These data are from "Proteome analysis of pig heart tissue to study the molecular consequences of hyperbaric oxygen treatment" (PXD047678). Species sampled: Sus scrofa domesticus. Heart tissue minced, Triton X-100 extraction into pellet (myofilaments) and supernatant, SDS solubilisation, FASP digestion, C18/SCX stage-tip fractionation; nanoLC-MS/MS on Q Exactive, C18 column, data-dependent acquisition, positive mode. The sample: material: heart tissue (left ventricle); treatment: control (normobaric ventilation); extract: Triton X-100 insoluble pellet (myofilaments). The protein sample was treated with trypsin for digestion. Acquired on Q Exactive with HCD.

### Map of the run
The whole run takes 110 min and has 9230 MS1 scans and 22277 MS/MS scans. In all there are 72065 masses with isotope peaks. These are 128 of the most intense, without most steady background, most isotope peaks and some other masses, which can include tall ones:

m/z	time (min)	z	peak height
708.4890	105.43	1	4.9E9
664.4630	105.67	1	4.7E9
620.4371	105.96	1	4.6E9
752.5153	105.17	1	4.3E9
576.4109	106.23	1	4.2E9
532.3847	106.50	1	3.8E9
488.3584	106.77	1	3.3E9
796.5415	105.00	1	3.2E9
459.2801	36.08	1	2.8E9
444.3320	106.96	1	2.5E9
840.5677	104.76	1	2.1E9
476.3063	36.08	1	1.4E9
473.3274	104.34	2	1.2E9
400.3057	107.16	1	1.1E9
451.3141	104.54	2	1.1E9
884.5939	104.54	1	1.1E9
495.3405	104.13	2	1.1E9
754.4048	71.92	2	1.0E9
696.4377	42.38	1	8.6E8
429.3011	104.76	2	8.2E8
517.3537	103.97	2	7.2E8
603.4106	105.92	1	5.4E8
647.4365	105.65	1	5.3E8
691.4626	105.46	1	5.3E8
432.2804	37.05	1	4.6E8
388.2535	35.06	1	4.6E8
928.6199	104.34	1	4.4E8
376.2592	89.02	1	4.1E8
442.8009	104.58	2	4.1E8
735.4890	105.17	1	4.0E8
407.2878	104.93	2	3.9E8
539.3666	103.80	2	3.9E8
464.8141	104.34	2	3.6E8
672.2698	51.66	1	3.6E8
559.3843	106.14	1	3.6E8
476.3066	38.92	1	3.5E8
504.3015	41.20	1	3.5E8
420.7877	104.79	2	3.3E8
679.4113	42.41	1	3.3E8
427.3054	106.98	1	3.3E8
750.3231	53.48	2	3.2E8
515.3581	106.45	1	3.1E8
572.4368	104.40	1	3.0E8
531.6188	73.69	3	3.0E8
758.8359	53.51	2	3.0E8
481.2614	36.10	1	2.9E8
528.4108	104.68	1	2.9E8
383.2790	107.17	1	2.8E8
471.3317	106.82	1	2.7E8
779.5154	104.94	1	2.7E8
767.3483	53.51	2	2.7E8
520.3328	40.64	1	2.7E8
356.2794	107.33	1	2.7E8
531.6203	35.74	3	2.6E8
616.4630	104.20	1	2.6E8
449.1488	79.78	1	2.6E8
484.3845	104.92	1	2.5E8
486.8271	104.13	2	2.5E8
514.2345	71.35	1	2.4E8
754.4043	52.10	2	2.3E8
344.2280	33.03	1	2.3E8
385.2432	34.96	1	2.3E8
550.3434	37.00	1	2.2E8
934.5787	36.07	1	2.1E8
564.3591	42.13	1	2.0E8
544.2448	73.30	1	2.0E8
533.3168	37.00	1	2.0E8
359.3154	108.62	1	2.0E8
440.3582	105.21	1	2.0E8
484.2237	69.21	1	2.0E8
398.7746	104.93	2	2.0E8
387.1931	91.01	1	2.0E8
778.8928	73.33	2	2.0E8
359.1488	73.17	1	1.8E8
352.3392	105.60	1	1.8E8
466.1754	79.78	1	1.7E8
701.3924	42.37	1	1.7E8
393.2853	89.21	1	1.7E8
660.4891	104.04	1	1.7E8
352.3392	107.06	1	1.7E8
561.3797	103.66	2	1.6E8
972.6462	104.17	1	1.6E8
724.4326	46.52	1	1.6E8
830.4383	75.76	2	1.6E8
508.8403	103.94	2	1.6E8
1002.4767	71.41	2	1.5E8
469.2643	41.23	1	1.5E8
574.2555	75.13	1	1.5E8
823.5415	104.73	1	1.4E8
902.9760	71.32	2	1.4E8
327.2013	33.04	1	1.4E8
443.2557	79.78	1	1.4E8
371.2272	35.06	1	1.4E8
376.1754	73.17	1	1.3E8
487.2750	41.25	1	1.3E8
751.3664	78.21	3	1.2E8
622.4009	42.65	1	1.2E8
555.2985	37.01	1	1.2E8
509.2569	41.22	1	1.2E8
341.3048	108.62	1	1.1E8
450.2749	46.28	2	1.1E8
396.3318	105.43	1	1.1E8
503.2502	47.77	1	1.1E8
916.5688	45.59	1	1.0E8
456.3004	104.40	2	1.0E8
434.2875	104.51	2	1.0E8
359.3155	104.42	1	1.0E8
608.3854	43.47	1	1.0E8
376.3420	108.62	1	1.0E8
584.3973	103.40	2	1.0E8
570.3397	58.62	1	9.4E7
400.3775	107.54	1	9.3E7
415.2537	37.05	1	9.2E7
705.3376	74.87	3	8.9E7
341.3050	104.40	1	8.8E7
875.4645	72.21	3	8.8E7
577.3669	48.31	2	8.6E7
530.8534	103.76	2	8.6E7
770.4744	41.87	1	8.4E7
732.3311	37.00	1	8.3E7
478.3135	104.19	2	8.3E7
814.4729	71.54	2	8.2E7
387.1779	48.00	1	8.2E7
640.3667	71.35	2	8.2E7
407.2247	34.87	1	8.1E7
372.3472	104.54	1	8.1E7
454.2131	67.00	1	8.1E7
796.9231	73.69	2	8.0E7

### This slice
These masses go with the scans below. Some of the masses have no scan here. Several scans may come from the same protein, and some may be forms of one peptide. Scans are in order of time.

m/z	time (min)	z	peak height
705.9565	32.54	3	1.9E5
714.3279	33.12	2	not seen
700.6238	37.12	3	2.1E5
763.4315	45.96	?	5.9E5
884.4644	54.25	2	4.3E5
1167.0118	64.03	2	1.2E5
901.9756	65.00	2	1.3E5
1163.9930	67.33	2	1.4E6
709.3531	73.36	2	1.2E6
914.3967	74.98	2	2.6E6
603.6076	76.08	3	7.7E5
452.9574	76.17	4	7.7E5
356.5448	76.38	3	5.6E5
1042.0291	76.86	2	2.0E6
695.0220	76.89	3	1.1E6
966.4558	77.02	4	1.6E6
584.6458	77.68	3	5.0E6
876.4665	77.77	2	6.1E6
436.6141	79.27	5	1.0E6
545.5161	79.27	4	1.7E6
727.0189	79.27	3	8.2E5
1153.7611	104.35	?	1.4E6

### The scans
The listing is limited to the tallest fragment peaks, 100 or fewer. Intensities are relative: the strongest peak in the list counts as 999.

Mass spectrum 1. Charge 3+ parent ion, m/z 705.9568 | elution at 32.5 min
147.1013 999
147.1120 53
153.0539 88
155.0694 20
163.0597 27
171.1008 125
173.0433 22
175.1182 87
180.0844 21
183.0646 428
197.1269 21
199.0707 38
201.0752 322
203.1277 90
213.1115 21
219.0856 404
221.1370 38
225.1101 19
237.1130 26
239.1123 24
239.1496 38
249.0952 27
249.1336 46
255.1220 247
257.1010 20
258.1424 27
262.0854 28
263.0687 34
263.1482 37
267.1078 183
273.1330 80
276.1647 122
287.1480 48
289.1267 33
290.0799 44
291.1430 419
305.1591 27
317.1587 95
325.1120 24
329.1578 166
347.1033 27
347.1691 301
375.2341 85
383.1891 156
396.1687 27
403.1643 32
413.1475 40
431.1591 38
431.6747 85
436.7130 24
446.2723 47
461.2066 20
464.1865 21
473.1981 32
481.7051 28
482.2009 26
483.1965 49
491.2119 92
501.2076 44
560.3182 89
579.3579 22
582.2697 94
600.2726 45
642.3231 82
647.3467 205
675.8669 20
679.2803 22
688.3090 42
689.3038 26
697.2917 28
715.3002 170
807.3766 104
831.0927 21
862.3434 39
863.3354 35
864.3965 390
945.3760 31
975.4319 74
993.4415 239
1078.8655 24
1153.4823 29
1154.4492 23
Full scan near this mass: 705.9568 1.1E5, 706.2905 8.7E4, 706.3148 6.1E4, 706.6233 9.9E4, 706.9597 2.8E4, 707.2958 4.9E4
Ion assignments: y1 +R 175.1182; y2 +T 276.1647; y3 +V 375.2341; y4 +A 446.2723; y5 +N 560.3182; y6 +S 647.3467; y7 +C[+57.0215] 807.3766; y8 +G 864.3965; y9 +E 993.4415; y10 +C[+57.0215] 1153.4823; b2 +HE 267.1078; b4 +FS 501.2076; b5 +V 600.2726; b6 +D 715.3002; b7 +M[+15.9949] 862.3434; b7^2+ 431.6747; b8^2+ +T 482.2009; y9-H2O 975.4319; b2-H2O 249.0952; b3-H2O 396.1687; b4-H2O 483.1965; b5-H2O 582.2697; b6-H2O 697.2917; b8-H2O 945.3760; b8-H2O^2+ 473.1981; a2 239.1123; internal C[+57.0215]EG 347.1033
Top hit: HEFSVDM[+15.9949]TC[+57.0215]EGC[+57.0215]SNAVTR
Probability correct: 99%
Protein: Copper transport protein ATOX1 (ATOX1, A0A8D0IR62)

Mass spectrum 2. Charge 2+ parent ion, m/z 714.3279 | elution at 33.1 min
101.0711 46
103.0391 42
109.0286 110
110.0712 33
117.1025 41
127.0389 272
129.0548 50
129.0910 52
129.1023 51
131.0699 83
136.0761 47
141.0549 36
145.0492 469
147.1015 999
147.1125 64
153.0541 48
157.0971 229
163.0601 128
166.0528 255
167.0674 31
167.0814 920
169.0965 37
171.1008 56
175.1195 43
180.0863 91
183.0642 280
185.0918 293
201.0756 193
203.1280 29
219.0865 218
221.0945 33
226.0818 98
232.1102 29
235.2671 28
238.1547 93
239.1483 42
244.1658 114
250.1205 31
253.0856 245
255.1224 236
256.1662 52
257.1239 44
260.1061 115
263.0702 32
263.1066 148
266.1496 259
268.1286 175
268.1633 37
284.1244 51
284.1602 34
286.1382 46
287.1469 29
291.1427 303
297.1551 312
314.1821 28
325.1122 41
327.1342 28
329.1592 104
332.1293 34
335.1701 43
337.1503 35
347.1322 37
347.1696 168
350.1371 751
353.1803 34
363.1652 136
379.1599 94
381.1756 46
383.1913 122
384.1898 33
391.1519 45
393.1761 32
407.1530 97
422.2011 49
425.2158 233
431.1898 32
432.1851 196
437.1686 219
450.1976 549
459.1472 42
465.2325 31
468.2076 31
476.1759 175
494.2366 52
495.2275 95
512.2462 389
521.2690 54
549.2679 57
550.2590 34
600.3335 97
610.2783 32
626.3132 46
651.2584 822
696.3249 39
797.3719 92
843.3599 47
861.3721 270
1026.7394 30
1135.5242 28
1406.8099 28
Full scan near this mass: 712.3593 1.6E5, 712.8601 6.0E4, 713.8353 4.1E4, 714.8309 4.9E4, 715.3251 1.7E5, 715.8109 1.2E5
Ion assignments: y1 +M[+15.9949] 166.0528; y2 +S 253.0856; y3 +P 350.1371; y4 +S 437.1686; y8 861.3721; b3 +[-17.0265]-QAT 284.1244; b4 +P 381.1756; b5 +S 468.2076; y3-CH4SO 286.1382; y3-H2O 332.1293; y8-CH4SO 797.3719; y8-H2O 843.3599; b4-H2O 363.1652; b5-H2O 450.1976; b6-H2O 549.2679; a4 353.1803; internal PSV-H2O 266.1496; internal VPA 268.1633; internal PSV 284.1602; internal PAQ 297.1551; internal PAQQ 425.2158; internal PAQQS 512.2462; imm Q 101.0711
Top hit: [-17.0265]-QATPSVPAQQSPSM[+15.9949]
Probability correct: 99%
Protein: Lysine-specific histone demethylase (KDM1A, A0A4X1W276)

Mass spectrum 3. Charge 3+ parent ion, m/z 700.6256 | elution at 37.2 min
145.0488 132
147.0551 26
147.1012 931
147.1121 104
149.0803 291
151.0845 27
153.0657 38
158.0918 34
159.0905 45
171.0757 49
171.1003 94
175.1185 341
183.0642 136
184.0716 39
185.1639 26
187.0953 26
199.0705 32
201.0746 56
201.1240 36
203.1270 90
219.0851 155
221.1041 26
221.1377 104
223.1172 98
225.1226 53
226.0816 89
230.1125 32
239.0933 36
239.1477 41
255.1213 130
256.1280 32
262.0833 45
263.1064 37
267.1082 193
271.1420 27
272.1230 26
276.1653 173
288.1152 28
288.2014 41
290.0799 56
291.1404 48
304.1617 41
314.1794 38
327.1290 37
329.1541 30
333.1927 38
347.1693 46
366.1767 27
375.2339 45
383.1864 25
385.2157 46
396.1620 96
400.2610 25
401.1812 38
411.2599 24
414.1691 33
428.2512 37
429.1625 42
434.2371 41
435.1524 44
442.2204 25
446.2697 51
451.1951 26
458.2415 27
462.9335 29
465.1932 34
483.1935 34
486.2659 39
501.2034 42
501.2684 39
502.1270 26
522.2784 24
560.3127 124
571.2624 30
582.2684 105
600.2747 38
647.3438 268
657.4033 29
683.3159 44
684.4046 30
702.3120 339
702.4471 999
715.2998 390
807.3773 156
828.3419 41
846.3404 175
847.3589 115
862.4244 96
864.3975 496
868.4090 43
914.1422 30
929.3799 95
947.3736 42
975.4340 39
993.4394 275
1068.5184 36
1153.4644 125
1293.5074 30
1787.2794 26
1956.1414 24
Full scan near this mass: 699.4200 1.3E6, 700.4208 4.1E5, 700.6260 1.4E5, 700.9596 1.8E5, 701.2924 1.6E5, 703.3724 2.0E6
Compared with scan 1, this peptide measures about 15.99 Da lighter. The peaks in common include scan 1's y3, y4, y5, y6, y7, y8, y9 and y10. Shifted by that mass: scan 1's b7 to 846.3404.
Ion assignments: y1 +R 175.1185; y2 +T 276.1653; y3 +V 375.2339; y4 +A 446.2697; y5 +N 560.3127; y6 +S 647.3438; y7 +C[+57.0215] 807.3773; y8 +G 864.3975; y9 +E 993.4394; y10 +C[+57.0215] 1153.4644; b2 +HE 267.1082; b3 +F 414.1691; b4 +S 501.2034; b5 +V 600.2747; b6 +D 715.2998; b7 +M 846.3404; y1-NH3 158.0918; y8-NH3 847.3589; y9-H2O 975.4340; b3-H2O 396.1620; b4-H2O 483.1935; b5-H2O 582.2684; b7-H2O 828.3419; b8-H2O 929.3799; b8-H2O^2+ 465.1932
Top hit: HEFSVDMTC[+57.0215]EGC[+57.0215]SNAVTR
Probability correct: 99%
Protein: Copper transport protein ATOX1 (ATOX1, A0A8D0IR62)

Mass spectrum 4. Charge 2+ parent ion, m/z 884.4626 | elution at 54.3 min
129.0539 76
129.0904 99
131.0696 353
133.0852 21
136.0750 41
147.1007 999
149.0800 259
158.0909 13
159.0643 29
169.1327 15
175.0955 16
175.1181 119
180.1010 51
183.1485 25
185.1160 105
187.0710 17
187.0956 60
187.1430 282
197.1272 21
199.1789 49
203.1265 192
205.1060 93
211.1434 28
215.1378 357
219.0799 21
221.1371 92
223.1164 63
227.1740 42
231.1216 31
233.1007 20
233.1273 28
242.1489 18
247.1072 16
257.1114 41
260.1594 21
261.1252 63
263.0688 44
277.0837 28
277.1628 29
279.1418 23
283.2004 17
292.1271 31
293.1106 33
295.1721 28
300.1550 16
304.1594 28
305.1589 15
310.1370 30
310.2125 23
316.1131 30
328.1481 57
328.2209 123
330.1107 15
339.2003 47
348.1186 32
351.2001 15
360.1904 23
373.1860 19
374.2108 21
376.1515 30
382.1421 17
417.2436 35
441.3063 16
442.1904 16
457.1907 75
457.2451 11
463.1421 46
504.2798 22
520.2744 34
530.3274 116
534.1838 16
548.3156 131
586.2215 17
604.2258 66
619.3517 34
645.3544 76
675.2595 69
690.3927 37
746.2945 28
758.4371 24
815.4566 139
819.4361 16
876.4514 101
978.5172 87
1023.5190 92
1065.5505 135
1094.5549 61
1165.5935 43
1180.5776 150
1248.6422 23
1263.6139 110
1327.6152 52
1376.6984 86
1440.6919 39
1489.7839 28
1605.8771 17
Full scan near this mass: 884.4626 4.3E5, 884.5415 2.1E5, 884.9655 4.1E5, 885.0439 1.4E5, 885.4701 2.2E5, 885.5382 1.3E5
Ion assignments: y1 +R 175.1181; y2 +E 304.1594; y3 +L 417.2436; y4 +L 530.3274; y5 +D 645.3544; y6 +I 758.4371; y7 +G 815.4566; y8 +Y 978.5172; y9 +S 1065.5505; y10 +D 1180.5776; y11 +M[+15.9949] 1327.6152; y12 +L 1440.6919; b2 +TI 215.1378; b3 +I 328.2209; b4 +L 441.3063; y1-NH3 158.0909; y11-CH4SO 1263.6139; y12-CH4SO 1376.6984; y13-CH4SO 1489.7839; b2-H2O 197.1272; b3-H2O 310.2125; a2 187.1430; internal ILM[+15.9949] 374.2108; internal LM[+15.9949]D 376.1515; imm Y 136.0750
Top hit: TIILM[+15.9949]DSYGIDLLER
Probability correct: 99%
Protein: Long-chain-fatty-acid--CoA ligase (ACSL1, A0A0B8S0C6)

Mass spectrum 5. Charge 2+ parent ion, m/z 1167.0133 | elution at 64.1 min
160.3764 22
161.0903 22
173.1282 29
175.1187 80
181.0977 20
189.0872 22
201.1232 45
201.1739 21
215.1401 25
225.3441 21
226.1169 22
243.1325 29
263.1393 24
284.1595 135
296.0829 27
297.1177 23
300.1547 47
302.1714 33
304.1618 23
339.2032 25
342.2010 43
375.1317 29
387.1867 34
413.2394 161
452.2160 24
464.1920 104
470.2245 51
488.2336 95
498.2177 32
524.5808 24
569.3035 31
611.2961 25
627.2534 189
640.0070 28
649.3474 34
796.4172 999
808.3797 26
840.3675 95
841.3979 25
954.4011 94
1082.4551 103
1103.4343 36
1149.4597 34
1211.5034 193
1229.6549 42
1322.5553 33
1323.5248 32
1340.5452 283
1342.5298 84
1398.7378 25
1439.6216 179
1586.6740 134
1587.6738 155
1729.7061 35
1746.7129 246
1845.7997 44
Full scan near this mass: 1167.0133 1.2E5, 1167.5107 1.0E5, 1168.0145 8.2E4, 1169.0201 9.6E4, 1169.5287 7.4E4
Ion assignments: y1 +R 175.1187; y2 +E 304.1618; y3 +C[+57.0215] 464.1920; y4 +Y 627.2534; y6 +NV 840.3675; y7 +N 954.4011; y8 +Q 1082.4551; y9 +E 1211.5034; y10 +E 1340.5452; y11 +V 1439.6216; y12 +F 1586.6740; y13 +C[+57.0215] 1746.7129; y14 +V 1845.7997; b2 +TS 189.0872; b3 +L 302.1714; b5 +AD 488.2336; y10-H2O 1322.5553; y10-NH3 1323.5248; y13-NH3 1729.7061; b3-H2O 284.1595; b5-H2O 470.2245; b6-H2O 569.3035; a2 161.0903; internal SL-CO 173.1282; internal SL 201.1232; internal VY 263.1393; internal LAD 300.1547; internal DVC[+57.0215] 375.1317; internal SLAD 387.1867; y12 13C 1587.6738
Top hit: TSLADVC[+57.0215]FVEEQNNVYC[+57.0215]ER
Probability correct: 99%
Protein: LIM domain binding 3 (A0A4X1VGV3)

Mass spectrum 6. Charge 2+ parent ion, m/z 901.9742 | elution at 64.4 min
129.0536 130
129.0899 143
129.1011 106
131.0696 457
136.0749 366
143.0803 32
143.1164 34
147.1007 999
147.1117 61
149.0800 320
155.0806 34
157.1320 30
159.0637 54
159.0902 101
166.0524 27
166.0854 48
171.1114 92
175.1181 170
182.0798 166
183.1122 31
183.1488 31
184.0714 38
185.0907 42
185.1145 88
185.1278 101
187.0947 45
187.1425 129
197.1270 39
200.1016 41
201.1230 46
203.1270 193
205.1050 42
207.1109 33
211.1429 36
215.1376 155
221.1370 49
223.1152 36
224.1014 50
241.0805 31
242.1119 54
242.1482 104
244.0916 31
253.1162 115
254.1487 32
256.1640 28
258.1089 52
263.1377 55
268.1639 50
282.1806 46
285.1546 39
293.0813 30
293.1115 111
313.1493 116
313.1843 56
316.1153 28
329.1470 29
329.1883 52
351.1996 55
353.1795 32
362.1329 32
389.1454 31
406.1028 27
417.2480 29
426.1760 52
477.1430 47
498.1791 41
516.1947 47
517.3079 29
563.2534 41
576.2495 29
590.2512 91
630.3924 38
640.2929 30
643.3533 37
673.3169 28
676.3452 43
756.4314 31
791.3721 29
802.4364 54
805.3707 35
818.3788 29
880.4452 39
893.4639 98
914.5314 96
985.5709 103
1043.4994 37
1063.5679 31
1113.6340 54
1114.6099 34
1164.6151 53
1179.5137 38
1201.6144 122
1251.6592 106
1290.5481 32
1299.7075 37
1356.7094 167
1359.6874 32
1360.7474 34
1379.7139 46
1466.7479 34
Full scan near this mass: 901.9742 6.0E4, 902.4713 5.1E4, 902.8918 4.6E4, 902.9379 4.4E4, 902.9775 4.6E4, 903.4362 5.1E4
Ion assignments: y1 +R 175.1181; y5 517.3079; y6 +L 630.3924; y9 +ANV 914.5314; y10 +A 985.5709; y11 +Q 1113.6340; y13 +GE 1299.7075; y14 +G 1356.7094; b2 +IS 201.1230; b8 818.3788; b2-H2O 183.1122; b3-H2O 282.1806; precursor-NH3^2+ 893.4639
Top hit: ISVM[+15.9949]GGEQAANVLATVAR
Probability correct: 90%
Protein: Methylcrotonoyl-CoA carboxylase beta chain, mitochondrial (MCCC2, A0A0B8S051)

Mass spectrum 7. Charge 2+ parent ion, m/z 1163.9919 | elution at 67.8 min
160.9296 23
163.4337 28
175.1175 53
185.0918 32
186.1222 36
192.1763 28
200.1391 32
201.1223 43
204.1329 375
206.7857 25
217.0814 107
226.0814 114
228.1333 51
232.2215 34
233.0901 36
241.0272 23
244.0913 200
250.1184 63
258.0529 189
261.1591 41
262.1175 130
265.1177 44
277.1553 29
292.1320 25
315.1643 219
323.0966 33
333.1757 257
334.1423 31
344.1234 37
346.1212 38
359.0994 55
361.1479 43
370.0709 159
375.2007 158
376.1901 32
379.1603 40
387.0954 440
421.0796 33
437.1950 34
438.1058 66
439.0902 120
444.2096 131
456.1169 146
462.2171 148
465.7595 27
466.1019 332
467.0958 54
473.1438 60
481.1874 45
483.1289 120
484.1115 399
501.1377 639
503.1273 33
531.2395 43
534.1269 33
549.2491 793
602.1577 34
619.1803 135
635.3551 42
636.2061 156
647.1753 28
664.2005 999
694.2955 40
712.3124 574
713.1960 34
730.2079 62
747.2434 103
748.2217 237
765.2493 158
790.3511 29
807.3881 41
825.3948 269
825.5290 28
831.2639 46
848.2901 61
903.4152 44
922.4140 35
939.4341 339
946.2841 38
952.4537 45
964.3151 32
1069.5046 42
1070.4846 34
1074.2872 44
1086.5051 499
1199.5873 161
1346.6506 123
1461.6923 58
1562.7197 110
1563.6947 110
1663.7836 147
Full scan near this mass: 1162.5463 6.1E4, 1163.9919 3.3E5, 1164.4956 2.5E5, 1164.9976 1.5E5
Ion assignments: y2 +GK 204.1329; y3 +E 333.1757; y4 +E 462.2171; y5 +S 549.2491; y6 +Y 712.3124; y7 +L 825.3948; y8 +N 939.4341; y9 +F 1086.5051; y10 +I 1199.5873; y11 +F 1346.6506; y12 +D 1461.6923; y13 +T 1562.7197; y14 +T 1663.7836; b2 +C[+57.0215]N[-17.0265] 258.0529; b3 +E 387.0954; b4 +N 501.1377; b5 +Y 664.2005; b6 +T 765.2493; y2-H2O 186.1222; y3-H2O 315.1643; y4-H2O 444.2096; y5-H2O 531.2395; y6-H2O 694.2955; y7-H2O 807.3881; y8-NH3 922.4140; b2-NH3 241.0272; b3-NH3 370.0709; b4-H2O 483.1289; b4-NH3 484.1115; b5-NH3 647.1753; b6-H2O 747.2434; b6-NH3 748.2217; b7-H2O 848.2901; a3 359.0994; a4 473.1438; a5 636.2061; internal NL-CO 200.1391; internal TD 217.0814; internal EN-H2O 226.0814; internal NL 228.1333; internal EN 244.0913; internal FI 261.1591; internal FN 262.1175; internal YT 265.1177; internal LY 277.1553; internal SEE 346.1212; internal NYT-H2O 361.1479; internal IFN 375.2007; internal NYT 379.1603; internal YTTD 481.1874
Top hit: C[+57.0215]N[-17.0265]ENYTTDFIFNLYSEEGK
Probability correct: 75%
Protein: ATP-dependent 6-phosphofructokinase, muscle type (PFKM, Q2HYU2), if the peptide is right

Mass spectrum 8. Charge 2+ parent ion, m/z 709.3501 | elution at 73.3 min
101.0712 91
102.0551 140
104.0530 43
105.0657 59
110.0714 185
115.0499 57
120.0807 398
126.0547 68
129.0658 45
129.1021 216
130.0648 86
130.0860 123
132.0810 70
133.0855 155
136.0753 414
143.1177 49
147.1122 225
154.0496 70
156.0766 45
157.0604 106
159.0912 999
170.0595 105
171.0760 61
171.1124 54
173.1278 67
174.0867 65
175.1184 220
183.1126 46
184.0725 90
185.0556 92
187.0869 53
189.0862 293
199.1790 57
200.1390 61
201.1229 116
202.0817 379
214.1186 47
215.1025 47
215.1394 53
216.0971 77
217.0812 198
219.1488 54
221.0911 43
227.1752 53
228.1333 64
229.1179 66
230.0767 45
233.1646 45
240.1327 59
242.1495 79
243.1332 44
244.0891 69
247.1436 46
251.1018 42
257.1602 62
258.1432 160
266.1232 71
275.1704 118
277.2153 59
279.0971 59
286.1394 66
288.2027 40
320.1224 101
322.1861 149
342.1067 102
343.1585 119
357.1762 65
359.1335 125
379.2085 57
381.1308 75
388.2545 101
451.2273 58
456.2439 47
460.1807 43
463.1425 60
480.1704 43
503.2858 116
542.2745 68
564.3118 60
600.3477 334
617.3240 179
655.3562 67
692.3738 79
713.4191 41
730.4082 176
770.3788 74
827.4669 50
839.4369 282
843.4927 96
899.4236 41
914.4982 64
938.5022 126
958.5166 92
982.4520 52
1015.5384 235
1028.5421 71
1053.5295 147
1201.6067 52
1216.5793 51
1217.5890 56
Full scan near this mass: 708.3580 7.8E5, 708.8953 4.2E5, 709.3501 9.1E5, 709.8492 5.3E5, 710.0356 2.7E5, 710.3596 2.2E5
Ion assignments: y1 +K 147.1122; y2 +Q 275.1704; y3 +L 388.2545; y4 +D 503.2858; y5 +N 617.3240; y6 +L 730.4082; y7 +L 843.4927; y8 +D 958.5166; y9 +G 1015.5384; y10 +W 1201.6067; b2 +SE 217.0812; b4 +WG 460.1807; y1-H2O 129.1021; y1-NH3 130.0860; y2-H2O 257.1602; y2-NH3 258.1432; a2 189.0862; internal GDL 286.1394; internal LND 343.1585; internal DLQ 357.1762; internal WGD 359.1335; internal DLLN 456.2439; imm Q 101.0712; imm E 102.0551; imm W 159.0912
Top hit: SEWGDLLNDLQK
Probability correct: 99%
Protein: ATP-dependent 6-phosphofructokinase, muscle type (PFKM, Q2HYU2)

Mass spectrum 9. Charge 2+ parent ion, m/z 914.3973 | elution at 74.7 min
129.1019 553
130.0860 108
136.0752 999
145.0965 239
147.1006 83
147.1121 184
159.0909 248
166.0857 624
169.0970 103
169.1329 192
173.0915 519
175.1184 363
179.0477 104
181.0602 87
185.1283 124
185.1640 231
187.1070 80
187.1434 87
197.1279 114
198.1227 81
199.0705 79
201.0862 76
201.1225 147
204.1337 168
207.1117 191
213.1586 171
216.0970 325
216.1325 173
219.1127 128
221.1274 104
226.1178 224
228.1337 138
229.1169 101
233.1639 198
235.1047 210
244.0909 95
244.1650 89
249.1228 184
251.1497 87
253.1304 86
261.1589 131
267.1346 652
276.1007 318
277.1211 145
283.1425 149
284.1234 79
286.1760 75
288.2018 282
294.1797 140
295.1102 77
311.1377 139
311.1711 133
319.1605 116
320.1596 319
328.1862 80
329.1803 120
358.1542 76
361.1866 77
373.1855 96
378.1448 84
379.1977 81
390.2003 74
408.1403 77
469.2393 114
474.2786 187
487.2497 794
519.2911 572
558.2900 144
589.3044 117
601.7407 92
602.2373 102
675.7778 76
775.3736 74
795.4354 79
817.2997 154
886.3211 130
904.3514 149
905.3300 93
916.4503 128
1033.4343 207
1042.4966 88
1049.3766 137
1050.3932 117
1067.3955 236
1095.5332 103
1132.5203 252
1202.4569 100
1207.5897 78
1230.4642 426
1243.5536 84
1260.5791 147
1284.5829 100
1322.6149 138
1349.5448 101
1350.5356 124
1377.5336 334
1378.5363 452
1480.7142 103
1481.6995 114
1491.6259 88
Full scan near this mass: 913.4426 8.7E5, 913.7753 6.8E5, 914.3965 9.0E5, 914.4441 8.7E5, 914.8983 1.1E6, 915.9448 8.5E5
Ion assignments: y1 +F 166.0857; y2 +T 267.1346; b2 +SQ 216.0970; b7 817.2997; b8 +S 904.3514; b9 +Y 1067.3955; b10 +Y 1230.4642; b11 +F 1377.5336; y2-H2O 249.1228; y3-H2O 320.1596; b2-NH3 199.0705; b8-H2O 886.3211; b9-H2O 1049.3766; b9-NH3 1050.3932; a11 1349.5448; internal IAT 286.1760; imm Y 136.0752; b11 13C 1378.5363
Top hit: SQEGYDHSYYFIATF
Probability correct: 99%
Protein: S-formylglutathione hydrolase (ESD, Q9GJT2)

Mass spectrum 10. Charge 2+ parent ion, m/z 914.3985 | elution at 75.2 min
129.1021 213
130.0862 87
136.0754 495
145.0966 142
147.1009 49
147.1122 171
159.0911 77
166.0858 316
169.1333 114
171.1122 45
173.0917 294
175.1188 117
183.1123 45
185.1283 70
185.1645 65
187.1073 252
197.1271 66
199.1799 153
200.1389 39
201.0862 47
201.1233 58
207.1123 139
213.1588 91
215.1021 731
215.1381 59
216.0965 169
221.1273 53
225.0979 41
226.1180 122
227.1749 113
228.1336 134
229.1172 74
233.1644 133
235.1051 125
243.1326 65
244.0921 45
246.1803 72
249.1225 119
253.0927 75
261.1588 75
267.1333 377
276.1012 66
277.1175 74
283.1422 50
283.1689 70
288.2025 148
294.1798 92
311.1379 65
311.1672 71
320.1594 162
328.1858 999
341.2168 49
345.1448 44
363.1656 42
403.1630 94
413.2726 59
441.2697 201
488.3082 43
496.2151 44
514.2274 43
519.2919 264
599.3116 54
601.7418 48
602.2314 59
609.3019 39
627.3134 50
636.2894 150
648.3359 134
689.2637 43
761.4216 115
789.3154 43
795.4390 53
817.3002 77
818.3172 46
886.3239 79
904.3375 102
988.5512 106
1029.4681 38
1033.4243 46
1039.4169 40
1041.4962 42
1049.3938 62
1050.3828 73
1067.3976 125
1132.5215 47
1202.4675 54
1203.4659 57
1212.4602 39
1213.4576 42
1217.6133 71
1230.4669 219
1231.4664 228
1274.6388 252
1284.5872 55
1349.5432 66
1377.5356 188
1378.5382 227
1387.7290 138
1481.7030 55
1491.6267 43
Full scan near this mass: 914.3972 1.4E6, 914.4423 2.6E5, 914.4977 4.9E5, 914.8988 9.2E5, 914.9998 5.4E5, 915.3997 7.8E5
The same precursor as scan 9. Shared peaks include scan 9's b2, b7, b8, b9, b10, b11, y1 and y2.
Ion assignments: y1 +F 166.0858; y2 +T 267.1333; b2 +SQ 216.0965; b3 +E 345.1448; b7 817.3002; b8 +S 904.3375; b9 +Y 1067.3976; b10 +Y 1230.4669; b11 +F 1377.5356; b11^2+ 689.2637; y2-H2O 249.1225; y3-H2O 320.1594; b8-H2O 886.3239; b9-H2O 1049.3938; b9-NH3 1050.3828; b10-H2O 1212.4602; a7 789.3154; a10 1202.4675; a11 1349.5432; imm Y 136.0754; a10 13C 1203.4659; b10-H2O 13C 1213.4576; b10 13C 1231.4664; b11 13C 1378.5382
Top hit: SQEGYDHSYYFIATF
Probability correct: 99%
Protein: S-formylglutathione hydrolase (ESD, Q9GJT2)

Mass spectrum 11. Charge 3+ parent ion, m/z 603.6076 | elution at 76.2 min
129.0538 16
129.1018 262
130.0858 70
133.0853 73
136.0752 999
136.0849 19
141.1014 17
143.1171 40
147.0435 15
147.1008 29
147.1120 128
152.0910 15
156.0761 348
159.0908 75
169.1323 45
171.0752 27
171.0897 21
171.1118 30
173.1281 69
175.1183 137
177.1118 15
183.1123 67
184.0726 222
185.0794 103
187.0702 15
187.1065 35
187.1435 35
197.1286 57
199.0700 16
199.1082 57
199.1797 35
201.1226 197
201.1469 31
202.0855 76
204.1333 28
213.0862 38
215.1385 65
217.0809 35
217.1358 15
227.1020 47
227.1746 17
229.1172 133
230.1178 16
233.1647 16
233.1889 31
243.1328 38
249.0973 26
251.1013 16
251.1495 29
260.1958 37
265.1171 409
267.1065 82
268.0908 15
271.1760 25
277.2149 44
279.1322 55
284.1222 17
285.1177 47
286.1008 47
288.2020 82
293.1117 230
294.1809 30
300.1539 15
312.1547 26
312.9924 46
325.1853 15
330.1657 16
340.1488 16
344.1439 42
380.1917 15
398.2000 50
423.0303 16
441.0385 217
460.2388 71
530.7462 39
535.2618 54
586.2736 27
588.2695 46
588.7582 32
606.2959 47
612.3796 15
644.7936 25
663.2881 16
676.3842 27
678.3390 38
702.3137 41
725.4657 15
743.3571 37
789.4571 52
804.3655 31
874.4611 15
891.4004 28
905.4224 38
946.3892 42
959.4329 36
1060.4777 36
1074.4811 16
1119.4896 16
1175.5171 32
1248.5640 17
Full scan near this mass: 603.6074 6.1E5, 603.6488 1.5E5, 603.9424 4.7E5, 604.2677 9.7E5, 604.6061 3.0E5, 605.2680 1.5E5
Ion assignments: y1 +H 156.0761; y2 +E 285.1177; y3 +L 398.2000; y4 +H 535.2618; y5 +A 606.2959; y6 +H 743.3571; y8 +SE 959.4329; y9 +T 1060.4777; y9^2+ 530.7462; y10 +D 1175.5171; y11^2+ +L 644.7936; y12^2+ +D 702.3137; b2 +YE 293.1117; y2-H2O 267.1065; y3-H2O 380.1917; a2 265.1171; internal LDT-H2O 312.1547; internal LDT 330.1657; internal DLD 344.1439; imm Y 136.0752
Top hit: YEIDLDTSEHAHLEH
Probability correct: 99%
Protein: ATP-dependent 6-phosphofructokinase, muscle type (PFKM, Q2HYU2)

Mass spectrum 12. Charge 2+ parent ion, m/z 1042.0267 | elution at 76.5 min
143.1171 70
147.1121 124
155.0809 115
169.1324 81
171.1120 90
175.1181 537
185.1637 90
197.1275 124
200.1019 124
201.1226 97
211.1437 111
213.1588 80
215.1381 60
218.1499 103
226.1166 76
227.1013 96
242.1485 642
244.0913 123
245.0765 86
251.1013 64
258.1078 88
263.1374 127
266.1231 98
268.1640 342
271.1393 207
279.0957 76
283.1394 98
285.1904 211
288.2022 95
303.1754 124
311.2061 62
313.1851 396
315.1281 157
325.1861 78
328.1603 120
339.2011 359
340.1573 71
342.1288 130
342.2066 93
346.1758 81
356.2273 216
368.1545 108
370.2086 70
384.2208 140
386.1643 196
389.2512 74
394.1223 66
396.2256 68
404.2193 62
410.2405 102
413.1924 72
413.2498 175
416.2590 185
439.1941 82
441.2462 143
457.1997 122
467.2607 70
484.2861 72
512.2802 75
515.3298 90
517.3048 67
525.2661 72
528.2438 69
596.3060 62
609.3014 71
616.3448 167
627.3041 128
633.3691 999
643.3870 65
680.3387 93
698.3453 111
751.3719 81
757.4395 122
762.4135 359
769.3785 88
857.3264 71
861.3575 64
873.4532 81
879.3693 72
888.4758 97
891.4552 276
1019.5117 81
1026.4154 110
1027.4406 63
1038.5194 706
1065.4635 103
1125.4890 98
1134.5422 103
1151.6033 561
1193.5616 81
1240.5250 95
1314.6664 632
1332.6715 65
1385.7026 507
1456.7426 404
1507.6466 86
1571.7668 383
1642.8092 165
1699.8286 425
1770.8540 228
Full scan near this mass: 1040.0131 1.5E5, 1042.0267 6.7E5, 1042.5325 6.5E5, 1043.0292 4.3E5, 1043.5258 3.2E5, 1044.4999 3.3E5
Ion assignments: y1 +R 175.1181; y2 +I 288.2022; y3 +T 389.2512; y5 +PF 633.3691; y6 +E 762.4135; y7 +E 891.4552; y8 +F 1038.5194; y9 +I 1151.6033; y10 +Y 1314.6664; y11 +A 1385.7026; y12 +A 1456.7426; y13 +D 1571.7668; y14 +A 1642.8092; y15 +G 1699.8286; y16 +A 1770.8540; b3 +AGL 242.1485; b4 +A 313.1851; b5 +A 384.2208; b6 +G 441.2462; b7 +A 512.2802; b8 +D 627.3041; b9 +A 698.3453; b10 +A 769.3785; y5-NH3 616.3448; y7-H2O 873.4532; b8-H2O 609.3014; b9-H2O 680.3387; b10-H2O 751.3719; a4 285.1904; a5 356.2273; a6 413.2498; a7 484.2861; internal GL-CO 143.1171; internal GL 171.1120; internal TI-H2O 197.1275; internal AAG 200.1019; internal TI 215.1381; internal EP 227.1013; internal GAD 244.0913; internal ADA 258.1078; internal AAGA 271.1393; internal AGAD 315.1281; internal PFT 346.1758
Top hit: AGLAAGADAAYIFEEPFTIR
Probability correct: 99%
Protein: ATP-dependent 6-phosphofructokinase, muscle type (PFKM, Q2HYU2)

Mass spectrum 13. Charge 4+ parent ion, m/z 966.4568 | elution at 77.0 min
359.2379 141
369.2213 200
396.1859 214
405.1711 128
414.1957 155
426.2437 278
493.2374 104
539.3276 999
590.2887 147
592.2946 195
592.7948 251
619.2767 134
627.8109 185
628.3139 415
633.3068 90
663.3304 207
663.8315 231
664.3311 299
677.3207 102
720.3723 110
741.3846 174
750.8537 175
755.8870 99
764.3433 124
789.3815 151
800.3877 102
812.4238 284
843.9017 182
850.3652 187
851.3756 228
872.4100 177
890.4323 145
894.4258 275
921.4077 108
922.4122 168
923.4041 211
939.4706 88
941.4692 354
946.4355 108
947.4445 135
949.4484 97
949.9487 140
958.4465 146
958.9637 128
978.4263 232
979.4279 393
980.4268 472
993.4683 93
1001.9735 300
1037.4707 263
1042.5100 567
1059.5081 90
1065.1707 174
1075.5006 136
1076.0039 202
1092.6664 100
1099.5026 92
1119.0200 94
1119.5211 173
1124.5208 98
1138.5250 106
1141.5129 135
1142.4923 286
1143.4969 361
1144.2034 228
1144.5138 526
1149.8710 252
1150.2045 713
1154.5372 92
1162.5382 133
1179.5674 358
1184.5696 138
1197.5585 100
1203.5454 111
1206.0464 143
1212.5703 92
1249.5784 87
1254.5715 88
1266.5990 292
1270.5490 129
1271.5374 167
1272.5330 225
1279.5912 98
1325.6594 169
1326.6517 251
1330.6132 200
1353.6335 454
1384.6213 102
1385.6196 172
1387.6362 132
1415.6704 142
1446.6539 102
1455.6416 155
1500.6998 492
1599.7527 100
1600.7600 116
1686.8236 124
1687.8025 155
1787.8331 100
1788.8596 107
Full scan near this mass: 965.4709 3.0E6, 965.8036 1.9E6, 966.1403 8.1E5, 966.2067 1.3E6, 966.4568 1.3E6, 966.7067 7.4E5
Ion assignments: y3 +PPR 369.2213; y4 +G 426.2437; y5 +L 539.3276; y7 +SD 741.3846; y8 +A 812.4238; y9 +E 941.4692; y10 +T 1042.5100; y11 +H 1179.5674; y11^2+ 590.2887; y12 +S 1266.5990; y13 +S 1353.6335; y13^2+ 677.3207; y14 +F 1500.6998; y14^2+ 750.8537; y15 +V 1599.7527; y15^2+ 800.3877; y16^2+ +S 843.9017; y17 +T 1787.8331; y17^2+ 894.4258; y18^2+ +Q 958.4465; y19^2+ +S 1001.9735; y20^2+ +F 1075.5006; y21^2+ +S 1119.0200; y22^2+ +S 1162.5382; y23^2+ +S 1206.0464; y24^2+ +F 1279.5912; y33^3+ 1149.8710; b5 414.1957; b21^2+ 1037.4707; b25^2+ 1254.5715; y12-NH3 1249.5784; y18-H2O^2+ 949.4484; y18-NH3^2+ 949.9487; y19-NH3^2+ 993.4683; b5-H2O 396.1859; b6-H2O 493.2374; b13-H2O 1184.5696; internal PGTPEH 619.2767; y20^2+ 13C 1076.0039; y21^2+ 13C 1119.5211; y33^3+ 13C 1150.2045; y15 13C 1600.7600
Top hit: ASPGTPGTPEHGLTFSSSFSQTSVFSSHTEASDLGPPR with an M+2 precursor
Probability correct: 99%
Protein: LIM domain binding 3 (A0A4X1VGV3)

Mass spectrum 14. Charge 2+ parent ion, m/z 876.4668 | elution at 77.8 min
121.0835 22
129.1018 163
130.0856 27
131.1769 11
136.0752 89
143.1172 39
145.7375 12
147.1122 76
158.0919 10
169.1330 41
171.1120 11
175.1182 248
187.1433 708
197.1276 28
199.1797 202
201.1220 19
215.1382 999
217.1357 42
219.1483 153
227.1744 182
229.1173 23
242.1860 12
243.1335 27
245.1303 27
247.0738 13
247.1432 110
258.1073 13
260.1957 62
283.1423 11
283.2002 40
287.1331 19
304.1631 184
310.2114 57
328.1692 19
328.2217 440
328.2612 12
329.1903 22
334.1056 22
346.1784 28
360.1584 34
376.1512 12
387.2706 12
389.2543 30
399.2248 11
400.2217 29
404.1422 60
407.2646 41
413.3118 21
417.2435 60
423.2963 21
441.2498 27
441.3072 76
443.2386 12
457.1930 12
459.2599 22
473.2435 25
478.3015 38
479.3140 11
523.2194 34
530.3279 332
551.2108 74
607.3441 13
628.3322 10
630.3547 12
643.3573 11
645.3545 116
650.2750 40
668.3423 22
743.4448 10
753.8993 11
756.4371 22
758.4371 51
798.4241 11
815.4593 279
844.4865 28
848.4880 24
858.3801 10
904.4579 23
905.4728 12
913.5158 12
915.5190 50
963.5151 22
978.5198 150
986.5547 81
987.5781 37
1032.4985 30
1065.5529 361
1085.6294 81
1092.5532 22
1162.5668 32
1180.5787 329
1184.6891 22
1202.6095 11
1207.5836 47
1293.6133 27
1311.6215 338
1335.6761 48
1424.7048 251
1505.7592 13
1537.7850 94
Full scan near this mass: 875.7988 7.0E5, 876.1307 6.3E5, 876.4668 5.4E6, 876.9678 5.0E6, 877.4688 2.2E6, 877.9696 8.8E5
Relative to scan 4, this peptide measures about 15.99 Da lighter. The peaks in common include scan 4's y3, y4, y5, y6, y7, y8, y9 and y10. Moved by the same mass: that scan's y11 to 1311.6215, y12 to 1424.7048.
Ion assignments: y1 +R 175.1182; y2 +E 304.1631; y3 +L 417.2435; y4 +L 530.3279; y5 +D 645.3545; y6 +I 758.4371; y7 +G 815.4593; y8 +Y 978.5198; y9 +S 1065.5529; y10 +D 1180.5787; y11 +M 1311.6215; y12 +L 1424.7048; y13 +I 1537.7850; b2 +TI 215.1382; b3 +I 328.2217; b4 +L 441.3072; b12 1335.6761; y1-NH3 158.0919; y2-NH3 287.1331; y3-NH3 400.2217; y5-NH3 628.3322; y7-H2O^2+ 399.2248; y10-H2O 1162.5668; y11-H2O 1293.6133; b2-H2O 197.1276; b3-H2O 310.2114; b4-H2O 423.2963; a2 187.1433; a4 413.3118; internal GI-CO 143.1172; internal GI 171.1120; internal II-CO 199.1797; internal ID-CO 201.1220; internal LM-CO 217.1357; internal II 227.1744; internal ID 229.1173; internal LE 243.1335; internal LM 245.1303; internal MD 247.0738; internal MDS 334.1056; internal LMD 360.1584; internal ILMD 473.2435; imm Y 136.0752
Top hit: TIILMDSYGIDLLER
Probability correct: 99%
Protein: Long-chain-fatty-acid--CoA ligase (ACSL1, A0A0B8S0C6)

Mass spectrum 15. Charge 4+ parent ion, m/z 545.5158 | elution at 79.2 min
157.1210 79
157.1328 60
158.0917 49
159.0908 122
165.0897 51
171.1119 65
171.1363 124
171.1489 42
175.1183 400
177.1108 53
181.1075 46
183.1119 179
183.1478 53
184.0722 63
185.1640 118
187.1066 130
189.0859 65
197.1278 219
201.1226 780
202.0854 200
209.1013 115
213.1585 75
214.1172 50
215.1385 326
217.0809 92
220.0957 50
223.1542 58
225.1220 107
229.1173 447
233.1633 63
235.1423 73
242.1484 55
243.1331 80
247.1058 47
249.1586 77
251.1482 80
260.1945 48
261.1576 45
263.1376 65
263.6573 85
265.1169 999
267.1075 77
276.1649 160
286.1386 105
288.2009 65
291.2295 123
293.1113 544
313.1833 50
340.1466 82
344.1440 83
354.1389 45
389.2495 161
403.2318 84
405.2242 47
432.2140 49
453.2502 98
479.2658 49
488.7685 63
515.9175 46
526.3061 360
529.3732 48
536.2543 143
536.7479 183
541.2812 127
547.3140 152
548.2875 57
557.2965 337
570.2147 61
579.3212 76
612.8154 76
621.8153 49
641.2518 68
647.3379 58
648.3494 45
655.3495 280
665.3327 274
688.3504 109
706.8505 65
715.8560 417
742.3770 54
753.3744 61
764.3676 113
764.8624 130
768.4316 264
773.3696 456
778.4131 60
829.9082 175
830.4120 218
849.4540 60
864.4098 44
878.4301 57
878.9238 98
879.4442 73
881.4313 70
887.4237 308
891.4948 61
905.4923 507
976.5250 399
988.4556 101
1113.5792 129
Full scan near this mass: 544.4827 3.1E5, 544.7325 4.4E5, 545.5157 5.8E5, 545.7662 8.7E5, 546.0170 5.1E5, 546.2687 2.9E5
Relative to scan 11, the neutral mass is about 370.23 Da heavier. Recurring here: that scan's b2. Shifted by that mass: that scan's y1 to 526.3061 (y4 here), y2 to 655.3495 (y5 here), y3 to 768.4316 (y6 here), y4 to 905.4923 (y7 here), y5 to 976.5250 (y8 here).
Ion assignments: y1 +R 175.1183; y2 +T 276.1649; y3 +I 389.2495; y4 +H 526.3061; y4^2+ 263.6573; y5 +E 655.3495; y6 +L 768.4316; y7 +H 905.4923; y7^2+ 453.2502; y8 +A 976.5250; y8^2+ 488.7685; y9 +H 1113.5792; y9^2+ 557.2965; y10^2+ +E 621.8153; y11^2+ +S 665.3327; y12^2+ +T 715.8560; y13^2+ +D 773.3696; y13^3+ 515.9175; y14^2+ +L 829.9082; y15^2+ +D 887.4237; b2 +YE 293.1113; y1-NH3 158.0917; y9-H2O^2+ 548.2875; y10-H2O^2+ 612.8154; y12-H2O^2+ 706.8505; y13-H2O^2+ 764.3676; y13-NH3^2+ 764.8624; a2 265.1169; internal HA-CO 181.1075; internal TS 189.0859; internal IT-H2O 197.1278; internal ID-CO 201.1226; internal HA 209.1013; internal IT 215.1385; internal DT 217.0809; internal HL-CO 223.1542; internal EI-H2O 225.1220; internal ID 229.1173; internal EI 243.1331; internal HL 251.1482; internal EH 267.1075; internal DLD 344.1440; internal SEH 354.1389; y14^2+ 13C 830.4120
Top hit: YEIDLDTSEHAHLEHITR
Probability correct: 99%
Protein: ATP-dependent 6-phosphofructokinase, muscle type (PFKM, Q2HYU2)

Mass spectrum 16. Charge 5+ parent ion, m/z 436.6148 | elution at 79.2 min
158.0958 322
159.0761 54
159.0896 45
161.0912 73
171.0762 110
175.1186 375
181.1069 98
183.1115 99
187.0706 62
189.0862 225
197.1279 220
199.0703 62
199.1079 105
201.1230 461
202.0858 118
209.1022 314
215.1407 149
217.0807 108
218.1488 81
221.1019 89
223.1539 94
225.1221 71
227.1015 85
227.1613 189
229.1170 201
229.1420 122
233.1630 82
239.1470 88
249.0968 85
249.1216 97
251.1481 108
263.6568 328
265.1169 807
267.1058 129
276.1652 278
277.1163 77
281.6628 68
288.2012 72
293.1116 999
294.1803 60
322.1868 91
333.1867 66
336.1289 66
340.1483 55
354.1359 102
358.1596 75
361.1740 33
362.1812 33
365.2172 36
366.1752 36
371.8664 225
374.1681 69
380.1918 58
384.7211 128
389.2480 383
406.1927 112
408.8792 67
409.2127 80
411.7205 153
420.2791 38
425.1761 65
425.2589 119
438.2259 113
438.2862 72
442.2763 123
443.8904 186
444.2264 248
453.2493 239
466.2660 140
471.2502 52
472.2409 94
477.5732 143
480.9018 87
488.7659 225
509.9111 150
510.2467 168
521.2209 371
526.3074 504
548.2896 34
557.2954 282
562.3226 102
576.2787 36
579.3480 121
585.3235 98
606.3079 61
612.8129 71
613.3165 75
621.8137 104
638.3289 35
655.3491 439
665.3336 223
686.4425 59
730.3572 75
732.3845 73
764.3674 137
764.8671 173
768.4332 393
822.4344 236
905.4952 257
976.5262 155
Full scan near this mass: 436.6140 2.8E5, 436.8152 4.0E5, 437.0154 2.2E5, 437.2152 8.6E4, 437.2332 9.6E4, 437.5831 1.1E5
The same neutral mass as scan 15, in a different charge state and at about the same time. Recurring here: that scan's y6, y7, y7^2+, y8, y8^2+, y9^2+, y10^2+ and y11^2+.
Ion assignments: y1 +R 175.1186; y2 +T 276.1652; y3 +I 389.2480; y4 +H 526.3074; y4^2+ 263.6568; y5 +E 655.3491; y6 +L 768.4332; y6^2+ 384.7211; y7 +H 905.4952; y7^2+ 453.2493; y8 +A 976.5262; y8^2+ 488.7659; y9^2+ +H 557.2954; y9^3+ 371.8664; y10^2+ +E 621.8137; y11^2+ +S 665.3336; y11^3+ 443.8904; y12^3+ +T 477.5732; b2 +YE 293.1116; b3 +I 406.1927; b4 +D 521.2209; y9-H2O^2+ 548.2896; y10-H2O^2+ 612.8129; y13-H2O^2+ 764.3674; a2 265.1169; internal TS-CO 161.0912; internal TS-H2O 171.0762; internal HA-CO 181.1069; internal TS 189.0862; internal DT-H2O 199.0703; internal ID-CO 201.1230; internal HA 209.1022; internal DT 217.0807; internal HL-CO 223.1539; internal ID 229.1170; internal EH-H2O 249.0968; internal HL 251.1481; internal EH 267.1058; internal AHL 322.1868; internal SEH-H2O 336.1289; internal EID-H2O 340.1483; internal SEH 354.1359; internal EID 358.1596; internal HLE-H2O 362.1812; internal HLE 380.1918; internal SEHA 425.1761; y11^3+ 13C 444.2264; y10-H2O^2+ 13C 613.3165; y13-H2O^2+ 13C 764.8671
Top hit: YEIDLDTSEHAHLEHITR
Probability correct: 99%
Protein: ATP-dependent 6-phosphofructokinase, muscle type (PFKM, Q2HYU2)

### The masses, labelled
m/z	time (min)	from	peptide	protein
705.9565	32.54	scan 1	HEFSVDM[+15.9949]TC[+57.0215]EGC[+57.0215]SNAVTR	ATOX1
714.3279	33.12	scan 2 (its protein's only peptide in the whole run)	[-17.0265]-QATPSVPAQQSPSM[+15.9949]	KDM1A (rests on one peptide)
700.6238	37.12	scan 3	HEFSVDMTC[+57.0215]EGC[+57.0215]SNAVTR	ATOX1
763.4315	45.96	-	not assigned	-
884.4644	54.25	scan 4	TIILM[+15.9949]DSYGIDLLER	ACSL1
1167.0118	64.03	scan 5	TSLADVC[+57.0215]FVEEQNNVYC[+57.0215]ER	LIM domain binding 3 (A0A4X1VGV3)
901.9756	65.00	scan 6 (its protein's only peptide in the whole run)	ISVM[+15.9949]GGEQAANVLATVAR	MCCC2 (rests on one peptide)
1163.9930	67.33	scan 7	C[+57.0215]N[-17.0265]ENYTTDFIFNLYSEEGK (uncertain)	PFKM, if the peptide is right
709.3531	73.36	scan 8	SEWGDLLNDLQK	PFKM
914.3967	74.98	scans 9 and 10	SQEGYDHSYYFIATF	ESD
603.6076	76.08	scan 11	YEIDLDTSEHAHLEH	PFKM
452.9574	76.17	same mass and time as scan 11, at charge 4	YEIDLDTSEHAHLEH	PFKM
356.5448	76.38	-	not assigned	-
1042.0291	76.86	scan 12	AGLAAGADAAYIFEEPFTIR	PFKM
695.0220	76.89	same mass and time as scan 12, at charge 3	AGLAAGADAAYIFEEPFTIR	PFKM
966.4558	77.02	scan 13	ASPGTPGTPEHGLTFSSSFSQTSVFSSHTEASDLGPPR with an M+2 precursor	LIM domain binding 3 (A0A4X1VGV3)
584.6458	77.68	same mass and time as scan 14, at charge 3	TIILMDSYGIDLLER	ACSL1
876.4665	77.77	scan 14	TIILMDSYGIDLLER	ACSL1
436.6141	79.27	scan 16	YEIDLDTSEHAHLEHITR	PFKM
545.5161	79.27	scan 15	YEIDLDTSEHAHLEHITR	PFKM
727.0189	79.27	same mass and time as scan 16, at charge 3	YEIDLDTSEHAHLEHITR	PFKM
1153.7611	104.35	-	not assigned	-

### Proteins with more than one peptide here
- Scans 5 and 13: 2 peptides of LIM domain binding 3 (A0A4X1VGV3). These scans cover residues 128-165 and 568-586 of its 713 residues.
- Scans 8, 11, 12, 15 and 16: 4 peptides of ATP-dependent 6-phosphofructokinase, muscle type (PFKM, Q2HYU2). These scans cover residues 130-141, 584-603 and 755-772 of its 780 residues. Scan 7 may belong here too.